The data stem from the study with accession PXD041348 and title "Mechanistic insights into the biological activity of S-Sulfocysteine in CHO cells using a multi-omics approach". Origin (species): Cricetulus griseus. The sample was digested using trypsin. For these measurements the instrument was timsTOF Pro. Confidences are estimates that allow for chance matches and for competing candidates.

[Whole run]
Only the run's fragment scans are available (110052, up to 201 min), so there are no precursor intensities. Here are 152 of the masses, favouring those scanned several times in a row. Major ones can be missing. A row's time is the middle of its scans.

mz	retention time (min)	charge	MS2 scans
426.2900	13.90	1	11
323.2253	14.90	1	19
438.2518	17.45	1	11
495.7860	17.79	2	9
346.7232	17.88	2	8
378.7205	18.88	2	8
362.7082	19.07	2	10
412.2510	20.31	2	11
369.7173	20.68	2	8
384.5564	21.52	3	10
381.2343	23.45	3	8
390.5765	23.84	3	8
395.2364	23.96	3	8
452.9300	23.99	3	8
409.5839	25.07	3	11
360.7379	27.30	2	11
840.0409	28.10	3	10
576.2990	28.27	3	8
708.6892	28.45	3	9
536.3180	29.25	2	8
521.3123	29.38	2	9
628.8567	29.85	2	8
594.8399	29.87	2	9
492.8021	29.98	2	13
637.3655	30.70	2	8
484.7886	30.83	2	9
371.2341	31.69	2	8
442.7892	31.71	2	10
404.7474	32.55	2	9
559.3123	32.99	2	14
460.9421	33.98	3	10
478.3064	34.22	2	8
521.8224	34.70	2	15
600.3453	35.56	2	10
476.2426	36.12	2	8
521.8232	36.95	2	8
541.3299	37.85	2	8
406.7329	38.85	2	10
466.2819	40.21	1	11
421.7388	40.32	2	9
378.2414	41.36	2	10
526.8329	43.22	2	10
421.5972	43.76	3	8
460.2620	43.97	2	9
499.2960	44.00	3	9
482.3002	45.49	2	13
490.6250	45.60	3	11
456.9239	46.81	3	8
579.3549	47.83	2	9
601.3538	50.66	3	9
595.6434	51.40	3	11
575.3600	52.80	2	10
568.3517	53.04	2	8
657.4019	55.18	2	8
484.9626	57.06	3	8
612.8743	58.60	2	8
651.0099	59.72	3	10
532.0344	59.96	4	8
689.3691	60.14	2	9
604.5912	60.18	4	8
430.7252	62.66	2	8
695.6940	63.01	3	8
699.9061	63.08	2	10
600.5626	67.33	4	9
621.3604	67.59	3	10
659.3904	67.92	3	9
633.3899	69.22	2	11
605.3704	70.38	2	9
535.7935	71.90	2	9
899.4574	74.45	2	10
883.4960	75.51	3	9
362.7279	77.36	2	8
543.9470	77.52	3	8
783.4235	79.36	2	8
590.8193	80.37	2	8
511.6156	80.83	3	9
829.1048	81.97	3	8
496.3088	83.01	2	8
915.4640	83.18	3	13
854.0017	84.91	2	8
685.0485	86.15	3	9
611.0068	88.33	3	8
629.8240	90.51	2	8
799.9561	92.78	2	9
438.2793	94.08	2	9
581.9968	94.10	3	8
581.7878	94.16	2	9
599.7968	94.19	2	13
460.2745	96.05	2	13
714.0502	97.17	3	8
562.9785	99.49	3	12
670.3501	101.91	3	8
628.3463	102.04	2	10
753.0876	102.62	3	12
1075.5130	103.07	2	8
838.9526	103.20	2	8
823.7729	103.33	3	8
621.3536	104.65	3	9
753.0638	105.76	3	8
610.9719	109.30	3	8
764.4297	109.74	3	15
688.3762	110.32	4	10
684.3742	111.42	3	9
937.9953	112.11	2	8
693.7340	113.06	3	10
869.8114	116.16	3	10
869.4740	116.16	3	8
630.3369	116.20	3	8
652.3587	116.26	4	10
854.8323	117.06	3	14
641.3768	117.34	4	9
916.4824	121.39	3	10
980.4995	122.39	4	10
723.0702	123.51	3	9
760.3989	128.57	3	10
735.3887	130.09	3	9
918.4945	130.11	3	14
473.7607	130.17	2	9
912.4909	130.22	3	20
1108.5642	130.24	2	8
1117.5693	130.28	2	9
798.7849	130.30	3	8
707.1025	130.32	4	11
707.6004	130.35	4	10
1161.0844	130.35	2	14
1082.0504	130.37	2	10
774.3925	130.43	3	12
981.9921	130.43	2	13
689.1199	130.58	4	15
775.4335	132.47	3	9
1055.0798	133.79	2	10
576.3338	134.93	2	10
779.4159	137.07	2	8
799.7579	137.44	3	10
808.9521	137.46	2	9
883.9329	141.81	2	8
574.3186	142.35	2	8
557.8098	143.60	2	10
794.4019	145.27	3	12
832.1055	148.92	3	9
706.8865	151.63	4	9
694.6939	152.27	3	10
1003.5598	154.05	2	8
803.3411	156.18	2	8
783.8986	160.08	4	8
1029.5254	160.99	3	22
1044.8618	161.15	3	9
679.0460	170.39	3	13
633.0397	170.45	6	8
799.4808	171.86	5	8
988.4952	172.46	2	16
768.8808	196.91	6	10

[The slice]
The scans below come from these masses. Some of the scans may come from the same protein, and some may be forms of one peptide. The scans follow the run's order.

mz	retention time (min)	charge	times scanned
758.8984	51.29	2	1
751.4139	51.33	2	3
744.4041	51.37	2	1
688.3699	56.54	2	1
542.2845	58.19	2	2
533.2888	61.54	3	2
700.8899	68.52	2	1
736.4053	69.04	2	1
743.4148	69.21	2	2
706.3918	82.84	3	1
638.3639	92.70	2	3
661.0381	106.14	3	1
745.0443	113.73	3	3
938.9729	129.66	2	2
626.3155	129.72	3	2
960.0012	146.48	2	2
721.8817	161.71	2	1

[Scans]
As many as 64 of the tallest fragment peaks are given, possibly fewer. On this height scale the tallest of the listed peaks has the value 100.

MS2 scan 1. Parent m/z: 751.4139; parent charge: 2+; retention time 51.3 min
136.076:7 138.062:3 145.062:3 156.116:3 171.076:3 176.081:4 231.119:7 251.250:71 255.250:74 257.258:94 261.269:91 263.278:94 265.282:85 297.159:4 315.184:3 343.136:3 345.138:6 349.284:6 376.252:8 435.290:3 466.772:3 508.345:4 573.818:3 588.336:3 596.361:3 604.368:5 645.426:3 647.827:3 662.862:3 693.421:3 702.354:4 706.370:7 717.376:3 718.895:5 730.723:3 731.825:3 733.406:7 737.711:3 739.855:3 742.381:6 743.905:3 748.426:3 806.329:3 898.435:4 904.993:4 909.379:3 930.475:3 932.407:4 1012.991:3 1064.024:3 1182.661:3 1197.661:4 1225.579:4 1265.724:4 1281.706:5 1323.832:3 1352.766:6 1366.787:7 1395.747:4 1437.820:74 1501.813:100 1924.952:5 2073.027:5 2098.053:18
Call: [+304.2071]-AVEEM[+15.9949]NGK[+304.2071] (0.90)
Peak labels: 508.345: y2 | 376.252: b1 | 604.368: b3 | 733.406: b4 | 1501.813: precursor

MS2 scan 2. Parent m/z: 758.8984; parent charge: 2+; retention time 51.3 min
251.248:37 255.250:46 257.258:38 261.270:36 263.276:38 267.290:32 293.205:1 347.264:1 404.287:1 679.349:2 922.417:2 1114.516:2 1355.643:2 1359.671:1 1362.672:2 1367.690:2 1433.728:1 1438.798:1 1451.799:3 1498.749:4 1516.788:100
Call: [+304.2071]-VC[+57.0215]DENGSK[+304.2071] (0.35)
Peak labels: 404.287: b1 | 679.349: b3 | 922.417: b5 | 1516.788: precursor

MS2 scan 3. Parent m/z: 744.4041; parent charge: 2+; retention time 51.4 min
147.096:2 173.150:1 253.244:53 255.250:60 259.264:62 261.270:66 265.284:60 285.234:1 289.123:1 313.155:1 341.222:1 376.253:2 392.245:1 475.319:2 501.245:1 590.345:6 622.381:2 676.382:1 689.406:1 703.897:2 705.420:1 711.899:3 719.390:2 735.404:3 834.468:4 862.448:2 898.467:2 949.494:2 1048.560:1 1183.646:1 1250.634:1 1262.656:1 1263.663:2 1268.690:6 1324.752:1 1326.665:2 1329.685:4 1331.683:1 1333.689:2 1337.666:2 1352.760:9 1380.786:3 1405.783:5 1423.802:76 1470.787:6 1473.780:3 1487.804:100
Call: [+304.2071]-AVDEM[+15.9949]NGK[+304.2071] (0.90)
Peak labels: 622.381: y3 | 898.467: y5 | 376.253: b1 | 475.319: b2 | 590.345: b3 | 719.390: b4 | 705.420: y4-CH4SO | 834.468: y5-CH4SO | 949.494: y6-CH4SO | 1048.560: y7-CH4SO | 735.404: precursor-H2O++ | 1487.804: precursor

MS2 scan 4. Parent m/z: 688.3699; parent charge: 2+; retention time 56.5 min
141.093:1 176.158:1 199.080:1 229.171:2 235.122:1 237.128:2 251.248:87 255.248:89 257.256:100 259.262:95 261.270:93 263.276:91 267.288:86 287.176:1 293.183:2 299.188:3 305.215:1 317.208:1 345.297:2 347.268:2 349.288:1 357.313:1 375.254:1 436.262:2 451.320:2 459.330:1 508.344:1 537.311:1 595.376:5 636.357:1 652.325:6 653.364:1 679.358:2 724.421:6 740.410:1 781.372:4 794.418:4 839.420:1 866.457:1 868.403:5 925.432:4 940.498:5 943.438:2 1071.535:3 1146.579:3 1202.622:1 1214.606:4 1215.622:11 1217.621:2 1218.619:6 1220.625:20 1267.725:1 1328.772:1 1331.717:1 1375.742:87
Call: [+304.2071]-MTDESGK[+304.2071] (0.85)
Peak labels: 451.320: y1 | 508.344: y2 | 595.376: y3 | 724.421: y4 | 940.498: y6 | 436.262: b1 | 537.311: b2 | 652.325: b3 | 781.372: b4 | 868.403: b5 | 925.432: b6 | 679.358: precursor-H2O++ | 1375.742: precursor | 305.215: whole tag

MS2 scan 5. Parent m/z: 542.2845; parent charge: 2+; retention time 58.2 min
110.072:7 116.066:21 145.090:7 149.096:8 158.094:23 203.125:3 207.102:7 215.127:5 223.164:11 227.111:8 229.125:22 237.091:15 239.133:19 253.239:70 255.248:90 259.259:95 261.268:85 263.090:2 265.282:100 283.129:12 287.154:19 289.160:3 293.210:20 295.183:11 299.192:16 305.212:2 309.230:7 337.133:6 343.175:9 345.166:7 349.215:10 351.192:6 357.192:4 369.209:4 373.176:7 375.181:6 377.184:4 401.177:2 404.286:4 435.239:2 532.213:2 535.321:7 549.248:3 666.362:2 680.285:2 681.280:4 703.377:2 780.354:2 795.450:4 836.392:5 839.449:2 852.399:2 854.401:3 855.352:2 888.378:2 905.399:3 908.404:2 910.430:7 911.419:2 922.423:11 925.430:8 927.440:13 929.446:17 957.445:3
Call: [+304.2071]-VMMEGGR (0.90)
Peak labels: 289.160: y3 | 549.248: y5 | 680.285: y6 | 404.286: b1 | 535.321: b2 | 666.362: b3 | 158.094: y1-NH3 | 401.177: y4-NH3 | 532.213: y5-NH3 | 305.212: whole tag

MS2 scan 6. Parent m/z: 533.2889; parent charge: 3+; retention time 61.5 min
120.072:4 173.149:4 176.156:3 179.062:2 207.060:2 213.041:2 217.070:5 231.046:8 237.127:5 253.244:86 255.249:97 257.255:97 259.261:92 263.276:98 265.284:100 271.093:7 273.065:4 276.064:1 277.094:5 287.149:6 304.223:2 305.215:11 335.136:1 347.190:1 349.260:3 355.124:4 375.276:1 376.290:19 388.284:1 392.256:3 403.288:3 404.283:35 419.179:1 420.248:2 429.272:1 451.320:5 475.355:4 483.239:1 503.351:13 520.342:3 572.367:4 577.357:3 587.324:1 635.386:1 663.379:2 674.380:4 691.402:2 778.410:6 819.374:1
Call: [+304.2071]-VVC[+57.0215]DENGS[-18.0106]K[+304.2071] (0.40)
Peak labels: 451.320: y1 | 520.342: y2 | 577.357: y3 | 691.402: y4 | 404.283: b1 | 503.351: b2 | 663.379: b3 | 778.410: b4 | 674.380: y4-NH3 | 376.290: a1 | 475.355: a2 | 635.386: a3 | 305.215: whole tag

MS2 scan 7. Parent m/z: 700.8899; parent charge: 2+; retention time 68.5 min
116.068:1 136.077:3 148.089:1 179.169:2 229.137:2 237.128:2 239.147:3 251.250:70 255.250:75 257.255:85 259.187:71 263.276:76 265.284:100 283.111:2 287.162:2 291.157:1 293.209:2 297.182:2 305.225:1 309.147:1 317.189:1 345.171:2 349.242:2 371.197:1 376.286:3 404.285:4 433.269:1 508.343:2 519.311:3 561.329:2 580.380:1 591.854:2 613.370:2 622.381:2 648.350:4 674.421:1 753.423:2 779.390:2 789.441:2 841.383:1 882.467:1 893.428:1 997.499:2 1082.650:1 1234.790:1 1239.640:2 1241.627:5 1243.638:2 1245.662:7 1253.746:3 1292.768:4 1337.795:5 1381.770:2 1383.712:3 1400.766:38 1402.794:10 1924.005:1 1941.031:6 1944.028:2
Call: [+304.2071]-VDEMNGK[+304.2071] (0.75)
Peak labels: 508.343: y2 | 622.381: y3 | 753.423: y4 | 882.467: y5 | 997.499: y6 | 404.285: b1 | 519.311: b2 | 648.350: b3 | 779.390: b4 | 893.428: b5 | 376.286: a1 | 1400.766: precursor

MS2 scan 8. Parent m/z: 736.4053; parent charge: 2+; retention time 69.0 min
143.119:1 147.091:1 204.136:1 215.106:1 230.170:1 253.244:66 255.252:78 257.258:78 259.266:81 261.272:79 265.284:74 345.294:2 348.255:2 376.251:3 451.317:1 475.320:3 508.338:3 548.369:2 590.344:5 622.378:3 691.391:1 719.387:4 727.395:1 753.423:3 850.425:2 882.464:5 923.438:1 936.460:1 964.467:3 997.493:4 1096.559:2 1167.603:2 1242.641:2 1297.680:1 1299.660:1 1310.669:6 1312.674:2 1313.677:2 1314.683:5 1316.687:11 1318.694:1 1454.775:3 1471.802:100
Compared with scan 3, the neutral mass is about 16.00 Da lighter. Shared peaks include that scan's b1, b2, b3, b4 and y3. Shifted by that mass: scan 3's y5 to 882.464.
Call: [+304.2071]-AVDEMNGK[+304.2071] (0.90)
Peak labels: 451.317: y1 | 508.338: y2 | 622.378: y3 | 753.423: y4 | 882.464: y5 | 997.493: y6 | 1096.559: y7 | 376.251: b1 | 475.320: b2 | 590.344: b3 | 719.387: b4 | 850.425: b5 | 964.467: b6 | 348.255: a1 | 691.391: a4 | 727.395: precursor-H2O++ | 1471.802: precursor

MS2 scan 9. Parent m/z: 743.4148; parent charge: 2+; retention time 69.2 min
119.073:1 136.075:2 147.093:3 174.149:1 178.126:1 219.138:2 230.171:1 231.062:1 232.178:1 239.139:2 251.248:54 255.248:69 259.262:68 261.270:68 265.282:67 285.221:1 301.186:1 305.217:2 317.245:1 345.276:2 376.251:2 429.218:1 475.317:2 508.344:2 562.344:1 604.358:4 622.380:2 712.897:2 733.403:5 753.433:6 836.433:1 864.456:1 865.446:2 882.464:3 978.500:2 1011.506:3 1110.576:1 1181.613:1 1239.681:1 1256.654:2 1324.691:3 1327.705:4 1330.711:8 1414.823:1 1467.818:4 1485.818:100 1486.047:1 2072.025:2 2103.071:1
Relative to scan 1, this peptide measures about 16.00 Da lighter. Shared peaks include that scan's b1, b3, b4 and y2.
Call: [+304.2071]-AVEEMNGK[+304.2071] (0.90)
Peak labels: 508.344: y2 | 622.380: y3 | 753.433: y4 | 882.464: y5 | 1011.506: y6 | 1110.576: y7 | 376.251: b1 | 475.317: b2 | 604.358: b3 | 733.403: b4 | 864.456: b5 | 978.500: b6 | 865.446: y5-NH3 | 1485.818: precursor

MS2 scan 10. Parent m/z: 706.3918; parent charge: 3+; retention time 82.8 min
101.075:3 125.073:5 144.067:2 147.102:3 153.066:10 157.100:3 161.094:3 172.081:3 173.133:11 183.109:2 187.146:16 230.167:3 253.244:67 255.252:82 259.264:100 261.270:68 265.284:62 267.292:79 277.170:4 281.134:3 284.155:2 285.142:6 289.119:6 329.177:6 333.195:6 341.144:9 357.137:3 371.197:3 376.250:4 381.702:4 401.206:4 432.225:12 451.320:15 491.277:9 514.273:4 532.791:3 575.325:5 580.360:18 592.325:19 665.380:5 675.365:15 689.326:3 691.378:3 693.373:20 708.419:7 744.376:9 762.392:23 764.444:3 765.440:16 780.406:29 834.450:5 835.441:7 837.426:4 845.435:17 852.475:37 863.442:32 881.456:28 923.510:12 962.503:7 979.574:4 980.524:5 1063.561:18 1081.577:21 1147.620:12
Call: [+304.2071]-ADTTSTVTLASGQEK[+304.2071] (0.99)
Peak labels: 451.320: y1 | 580.360: y2 | 708.419: y3 | 765.440: y4 | 852.475: y5 | 923.510: y6 | 376.250: b1 | 491.277: b2 | 592.325: b3 | 693.373: b4 | 780.406: b5 | 881.456: b6 | 980.524: b7 | 1081.577: b8 | 835.441: y5-NH3 | 675.365: b4-H2O | 762.392: b5-H2O | 863.442: b6-H2O | 962.503: b7-H2O | 1063.561: b8-H2O | 665.380: a4

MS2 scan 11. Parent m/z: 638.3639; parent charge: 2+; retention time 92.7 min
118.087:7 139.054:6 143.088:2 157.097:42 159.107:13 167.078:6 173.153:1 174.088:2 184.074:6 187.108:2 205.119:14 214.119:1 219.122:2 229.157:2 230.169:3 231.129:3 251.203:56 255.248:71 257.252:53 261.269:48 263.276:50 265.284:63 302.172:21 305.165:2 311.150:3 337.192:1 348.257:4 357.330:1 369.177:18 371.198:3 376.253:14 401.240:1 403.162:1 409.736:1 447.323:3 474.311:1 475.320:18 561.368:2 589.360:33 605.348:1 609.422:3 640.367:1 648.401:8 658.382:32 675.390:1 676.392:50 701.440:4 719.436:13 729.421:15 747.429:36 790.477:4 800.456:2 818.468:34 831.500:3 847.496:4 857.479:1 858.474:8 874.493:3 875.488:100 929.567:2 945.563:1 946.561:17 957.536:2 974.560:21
Call: [+304.2071]-AVNSAAGVPSV (0.99)
Peak labels: 118.087: y1 | 205.119: y2 | 302.172: y3 | 401.240: y4 | 376.253: b1 | 475.320: b2 | 589.360: b3 | 676.392: b4 | 747.429: b5 | 818.468: b6 | 875.488: b7 | 974.560: b8 | 187.108: y2-H2O | 658.382: b4-H2O | 729.421: b5-H2O | 800.456: b6-H2O | 857.479: b7-H2O | 858.474: b7-NH3 | 957.536: b8-NH3 | 348.257: a1 | 447.323: a2 | 561.368: a3 | 648.401: a4 | 719.436: a5 | 790.477: a6 | 847.496: a7 | 946.561: a8 | 157.097: internal-GV | 214.119: internal-VN

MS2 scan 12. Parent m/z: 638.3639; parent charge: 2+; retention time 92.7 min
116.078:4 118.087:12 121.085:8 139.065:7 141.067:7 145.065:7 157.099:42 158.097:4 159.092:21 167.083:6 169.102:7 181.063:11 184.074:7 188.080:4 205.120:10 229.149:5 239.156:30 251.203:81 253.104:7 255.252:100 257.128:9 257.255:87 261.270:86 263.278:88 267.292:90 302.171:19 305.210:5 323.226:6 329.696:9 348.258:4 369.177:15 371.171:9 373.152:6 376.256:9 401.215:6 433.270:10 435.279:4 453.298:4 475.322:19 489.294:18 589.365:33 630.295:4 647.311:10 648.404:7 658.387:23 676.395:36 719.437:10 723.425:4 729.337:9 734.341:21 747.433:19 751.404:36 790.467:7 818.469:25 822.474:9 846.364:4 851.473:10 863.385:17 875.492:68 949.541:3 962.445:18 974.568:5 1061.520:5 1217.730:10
The same precursor as scan 11 and at about the same time. Shared peaks include scan 11's b4, b5, b6, b7, b8, y1, y2 and y3.
Call: [+304.2071]-AVNSAAGVPSV (0.99)
Peak labels: 118.087: y1 | 205.120: y2 | 302.171: y3 | 376.256: b1 | 475.322: b2 | 589.365: b3 | 676.395: b4 | 747.433: b5 | 818.469: b6 | 875.492: b7 | 974.568: b8 | 658.387: b4-H2O | 348.258: a1 | 648.404: a4 | 719.437: a5

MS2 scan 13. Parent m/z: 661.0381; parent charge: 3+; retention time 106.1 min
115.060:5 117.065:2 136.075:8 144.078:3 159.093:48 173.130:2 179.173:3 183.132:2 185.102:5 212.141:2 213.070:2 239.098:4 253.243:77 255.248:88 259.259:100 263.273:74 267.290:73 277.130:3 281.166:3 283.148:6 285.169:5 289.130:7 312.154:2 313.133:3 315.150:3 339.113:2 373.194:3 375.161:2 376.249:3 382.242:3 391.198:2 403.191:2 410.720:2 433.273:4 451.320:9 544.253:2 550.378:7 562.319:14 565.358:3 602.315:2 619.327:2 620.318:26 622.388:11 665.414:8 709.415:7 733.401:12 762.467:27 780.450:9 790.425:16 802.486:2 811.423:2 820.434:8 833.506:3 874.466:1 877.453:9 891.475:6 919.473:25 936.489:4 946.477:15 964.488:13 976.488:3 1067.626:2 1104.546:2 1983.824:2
Call: [+304.2071]-AEDLSGSIAAPDVK[+304.2071] (0.99)
Peak labels: 451.320: y1 | 550.378: y2 | 665.414: y3 | 762.467: y4 | 833.506: y5 | 376.249: b1 | 620.318: b3 | 733.401: b4 | 820.434: b5 | 877.453: b6 | 964.488: b7 | 602.315: b3-H2O | 946.477: b7-H2O | 936.489: a7

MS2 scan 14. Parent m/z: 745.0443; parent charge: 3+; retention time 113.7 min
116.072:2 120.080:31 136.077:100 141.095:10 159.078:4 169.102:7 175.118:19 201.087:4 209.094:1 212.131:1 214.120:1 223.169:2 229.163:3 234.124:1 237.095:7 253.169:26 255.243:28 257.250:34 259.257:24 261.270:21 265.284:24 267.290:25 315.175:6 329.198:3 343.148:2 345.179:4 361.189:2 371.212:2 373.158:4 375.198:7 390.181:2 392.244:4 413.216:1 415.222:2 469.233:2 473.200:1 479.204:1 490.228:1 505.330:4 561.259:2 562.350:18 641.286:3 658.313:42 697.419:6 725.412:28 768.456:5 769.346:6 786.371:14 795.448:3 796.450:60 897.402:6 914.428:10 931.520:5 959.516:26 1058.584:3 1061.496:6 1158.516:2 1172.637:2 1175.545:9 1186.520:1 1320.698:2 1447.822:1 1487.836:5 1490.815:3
Call: [+304.2071]-SLGYAYVNFQQPADAER (0.99)
Peak labels: 175.118: y1 | 375.198: y3 | 490.228: y4 | 561.259: y5 | 658.313: y6 | 786.371: y7 | 914.428: y8 | 1061.496: y9 | 1175.545: y10 | 392.244: b1 | 505.330: b2 | 562.350: b3 | 725.412: b4 | 796.450: b5 | 959.516: b6 | 1058.584: b7 | 1172.637: b8 | 473.200: y4-NH3 | 641.286: y6-NH3 | 769.346: y7-NH3 | 897.402: y8-NH3 | 1158.516: y10-NH3 | 697.419: a4 | 768.456: a5 | 931.520: a6 | 201.087: internal-AE | 214.120: internal-VN | 120.080: Imm-F | 136.077: Imm-Y

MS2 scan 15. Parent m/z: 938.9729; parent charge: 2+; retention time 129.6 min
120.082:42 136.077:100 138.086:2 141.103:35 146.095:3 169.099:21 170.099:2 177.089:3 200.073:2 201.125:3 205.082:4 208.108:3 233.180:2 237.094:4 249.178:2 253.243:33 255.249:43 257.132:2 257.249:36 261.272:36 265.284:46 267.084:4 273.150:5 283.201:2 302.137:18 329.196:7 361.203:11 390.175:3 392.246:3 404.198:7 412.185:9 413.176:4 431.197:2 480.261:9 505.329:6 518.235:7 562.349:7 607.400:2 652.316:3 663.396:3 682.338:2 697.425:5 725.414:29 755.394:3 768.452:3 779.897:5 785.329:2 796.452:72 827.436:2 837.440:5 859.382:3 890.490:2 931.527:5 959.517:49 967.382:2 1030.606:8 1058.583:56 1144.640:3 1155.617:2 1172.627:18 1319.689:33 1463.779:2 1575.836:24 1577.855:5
Relative to scan 14, this peptide measures about 356.18 Da lighter. Shared peaks include scan 14's b1, b2, b3, b4, b5, b6, b7 and b8. Moved by the same mass: that scan's y5 to 205.082 (y2 here), y6 to 302.137 (y3 here).
Call: [+304.2071]-SLGYAYVNFQQPAD (0.99)
Peak labels: 205.082: y2 | 302.137: y3 | 392.246: b1 | 505.329: b2 | 562.349: b3 | 725.414: b4 | 796.452: b5 | 959.517: b6 | 1058.583: b7 | 1172.627: b8 | 1319.689: b9 | 412.185: y4-H2O | 697.425: a4 | 768.452: a5 | 141.103: internal-PA-CO | 169.099: internal-PA | 390.175: internal-NFQ | 518.235: internal-NFQQ | 120.082: Imm-F | 136.077: Imm-Y

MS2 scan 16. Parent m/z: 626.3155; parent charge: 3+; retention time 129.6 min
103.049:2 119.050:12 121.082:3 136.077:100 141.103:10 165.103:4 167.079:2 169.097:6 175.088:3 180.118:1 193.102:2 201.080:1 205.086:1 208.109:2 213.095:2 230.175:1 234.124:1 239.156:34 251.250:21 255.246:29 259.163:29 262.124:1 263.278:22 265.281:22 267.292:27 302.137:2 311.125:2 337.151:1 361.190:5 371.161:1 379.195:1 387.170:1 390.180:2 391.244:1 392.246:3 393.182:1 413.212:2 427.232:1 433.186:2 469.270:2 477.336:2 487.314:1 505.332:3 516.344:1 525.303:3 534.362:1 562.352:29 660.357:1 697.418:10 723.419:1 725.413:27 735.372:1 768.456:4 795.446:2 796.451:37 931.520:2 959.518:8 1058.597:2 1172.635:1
The same neutral mass as scan 15, in a different charge state and at about the same time. Recurring here: scan 15's b3, b4, b5, b6, b7, b8, y2 and y3.
Call: [+304.2071]-SLGYAYVNFQQPAD (0.99)
Peak labels: 205.086: y2 | 302.137: y3 | 392.246: b1 | 505.332: b2 | 562.352: b3 | 725.413: b4 | 796.451: b5 | 959.518: b6 | 1058.597: b7 | 1172.635: b8 | 487.314: b2-H2O | 477.336: a2 | 534.362: a3 | 697.418: a4 | 768.456: a5 | 931.520: a6 | 141.103: internal-PA-CO | 169.097: internal-PA | 361.190: internal-VNF | 390.180: internal-NFQ | 136.077: Imm-Y

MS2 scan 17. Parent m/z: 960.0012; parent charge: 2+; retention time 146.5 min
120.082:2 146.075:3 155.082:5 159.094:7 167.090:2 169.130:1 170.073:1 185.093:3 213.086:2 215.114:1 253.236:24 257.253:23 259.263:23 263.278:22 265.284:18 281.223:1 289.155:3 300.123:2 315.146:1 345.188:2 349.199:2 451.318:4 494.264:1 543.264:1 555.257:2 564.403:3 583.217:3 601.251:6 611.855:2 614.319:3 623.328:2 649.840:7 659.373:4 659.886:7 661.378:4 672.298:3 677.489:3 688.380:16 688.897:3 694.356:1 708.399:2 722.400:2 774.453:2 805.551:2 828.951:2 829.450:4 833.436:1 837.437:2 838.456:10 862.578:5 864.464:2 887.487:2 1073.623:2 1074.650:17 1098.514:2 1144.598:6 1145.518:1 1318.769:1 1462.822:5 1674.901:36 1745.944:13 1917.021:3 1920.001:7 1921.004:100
Call: [+42.0106]-MAPDSGPFPDGQLLK[+304.2071] (0.99)
Peak labels: 451.318: y1 | 564.403: y2 | 677.489: y3 | 805.551: y4 | 862.578: y5 | 1074.650: y7 | 1318.769: y9 | 659.886: y9++ | 1462.822: y11 | 1674.901: y13 | 1745.944: y14 | 828.951: y13-H2O++ | 829.450: y13-NH3++ | 864.464: y14-H2O++ | 583.217: b6-H2O | 120.082: Imm-F

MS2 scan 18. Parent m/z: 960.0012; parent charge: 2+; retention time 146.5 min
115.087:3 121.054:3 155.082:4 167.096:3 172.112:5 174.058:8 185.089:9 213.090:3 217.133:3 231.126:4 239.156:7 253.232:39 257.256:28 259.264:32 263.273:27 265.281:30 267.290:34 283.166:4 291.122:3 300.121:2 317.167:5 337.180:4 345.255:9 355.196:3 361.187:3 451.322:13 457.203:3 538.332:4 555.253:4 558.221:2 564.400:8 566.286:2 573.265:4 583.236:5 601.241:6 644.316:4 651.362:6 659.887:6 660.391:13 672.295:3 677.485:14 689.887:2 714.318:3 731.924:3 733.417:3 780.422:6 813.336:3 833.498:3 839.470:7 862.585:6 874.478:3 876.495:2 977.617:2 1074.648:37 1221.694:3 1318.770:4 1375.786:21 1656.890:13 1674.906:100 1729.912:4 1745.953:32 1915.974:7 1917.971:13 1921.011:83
Same precursor as scan 17 and at about the same time. The peaks in common include scan 17's y2, y3, y5, y7, y9, y9++, y13 and y14.
Call: [+42.0106]-MAPDSGPFPDGQLLK[+304.2071] (0.99)
Peak labels: 451.322: y1 | 564.400: y2 | 677.485: y3 | 862.585: y5 | 1074.648: y7 | 1221.694: y8 | 1318.770: y9 | 659.887: y9++ | 1375.786: y10 | 731.924: y11++ | 1674.906: y13 | 1745.953: y14 | 174.058: b1 | 651.362: y9-NH3++ | 780.422: y12-H2O++ | 1656.890: y13-H2O | 300.121: internal-PDS

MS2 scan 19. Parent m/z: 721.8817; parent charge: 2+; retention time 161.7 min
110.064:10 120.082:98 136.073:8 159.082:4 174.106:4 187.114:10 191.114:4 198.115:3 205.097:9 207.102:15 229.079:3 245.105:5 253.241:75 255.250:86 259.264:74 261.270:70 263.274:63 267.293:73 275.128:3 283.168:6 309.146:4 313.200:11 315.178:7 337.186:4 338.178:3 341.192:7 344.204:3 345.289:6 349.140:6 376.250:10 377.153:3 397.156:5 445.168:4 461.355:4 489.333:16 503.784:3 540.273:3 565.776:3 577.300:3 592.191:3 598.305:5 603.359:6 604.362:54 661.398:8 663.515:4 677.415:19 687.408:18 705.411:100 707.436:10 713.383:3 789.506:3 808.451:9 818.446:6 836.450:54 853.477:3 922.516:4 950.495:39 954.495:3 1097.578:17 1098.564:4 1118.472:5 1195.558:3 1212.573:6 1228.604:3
Call: [+304.2071]-ALDTMNFDVI (0.99)
Peak labels: 376.250: b1 | 489.333: b2 | 604.362: b3 | 705.411: b4 | 836.450: b5 | 950.495: b6 | 1097.578: b7 | 1212.573: b8 | 687.408: b4-H2O | 818.446: b5-H2O | 1195.558: b8-NH3 | 677.415: a4 | 808.451: a5 | 120.082: Imm-F

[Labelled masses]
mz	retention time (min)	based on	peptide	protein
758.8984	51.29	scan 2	[+304.2071]-VC[+57.0215]DENGSK[+304.2071] (only a guess)	Pabpc1, if the peptide is right
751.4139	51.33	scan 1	[+304.2071]-AVEEM[+15.9949]NGK[+304.2071]	a variant or close relative of Pabpc1
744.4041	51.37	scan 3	[+304.2071]-AVDEM[+15.9949]NGK[+304.2071]	Pabpc1
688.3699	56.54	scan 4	[+304.2071]-MTDESGK[+304.2071]	Pabpc1
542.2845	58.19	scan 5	[+304.2071]-VMMEGGR	Pabpc1
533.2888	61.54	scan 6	[+304.2071]-VVC[+57.0215]DENGS[-18.0106]K[+304.2071] (only a guess)	Pabpc1, if the peptide is right
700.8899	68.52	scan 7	[+304.2071]-VDEMNGK[+304.2071] (uncertain)	Pabpc1, if the peptide is right
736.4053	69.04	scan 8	[+304.2071]-AVDEMNGK[+304.2071]	Pabpc1
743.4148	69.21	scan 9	[+304.2071]-AVEEMNGK[+304.2071]	a variant or close relative of Pabpc1
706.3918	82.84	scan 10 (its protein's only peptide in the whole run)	[+304.2071]-ADTTSTVTLASGQEK[+304.2071]	Ehmt1 (rests on one peptide)
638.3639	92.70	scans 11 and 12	[+304.2071]-AVNSAAGVPSV	Pabpc1
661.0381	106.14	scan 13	[+304.2071]-AEDLSGSIAAPDVK[+304.2071]	Yipf4
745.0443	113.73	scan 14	[+304.2071]-SLGYAYVNFQQPADAER	Pabpc1
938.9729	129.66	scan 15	[+304.2071]-SLGYAYVNFQQPAD	Pabpc1
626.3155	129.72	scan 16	[+304.2071]-SLGYAYVNFQQPAD	Pabpc1
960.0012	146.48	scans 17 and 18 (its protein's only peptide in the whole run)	[+42.0106]-MAPDSGPFPDGQLLK[+304.2071]	ATPase family gene 2 protein homolog B (A0A8C2MWX3) (rests on one peptide)
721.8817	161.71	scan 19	[+304.2071]-ALDTMNFDVI	Pabpc1

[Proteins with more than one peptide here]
- Scans 1, 3, 4, 5, 8, 9, 11, 12, 14, 15, 16 and 19: 8 peptides of Polyadenylate-binding protein (Pabpc1, A0A3L7ISI1) or of its close relatives. Scans 2, 6 and 7 may belong here too.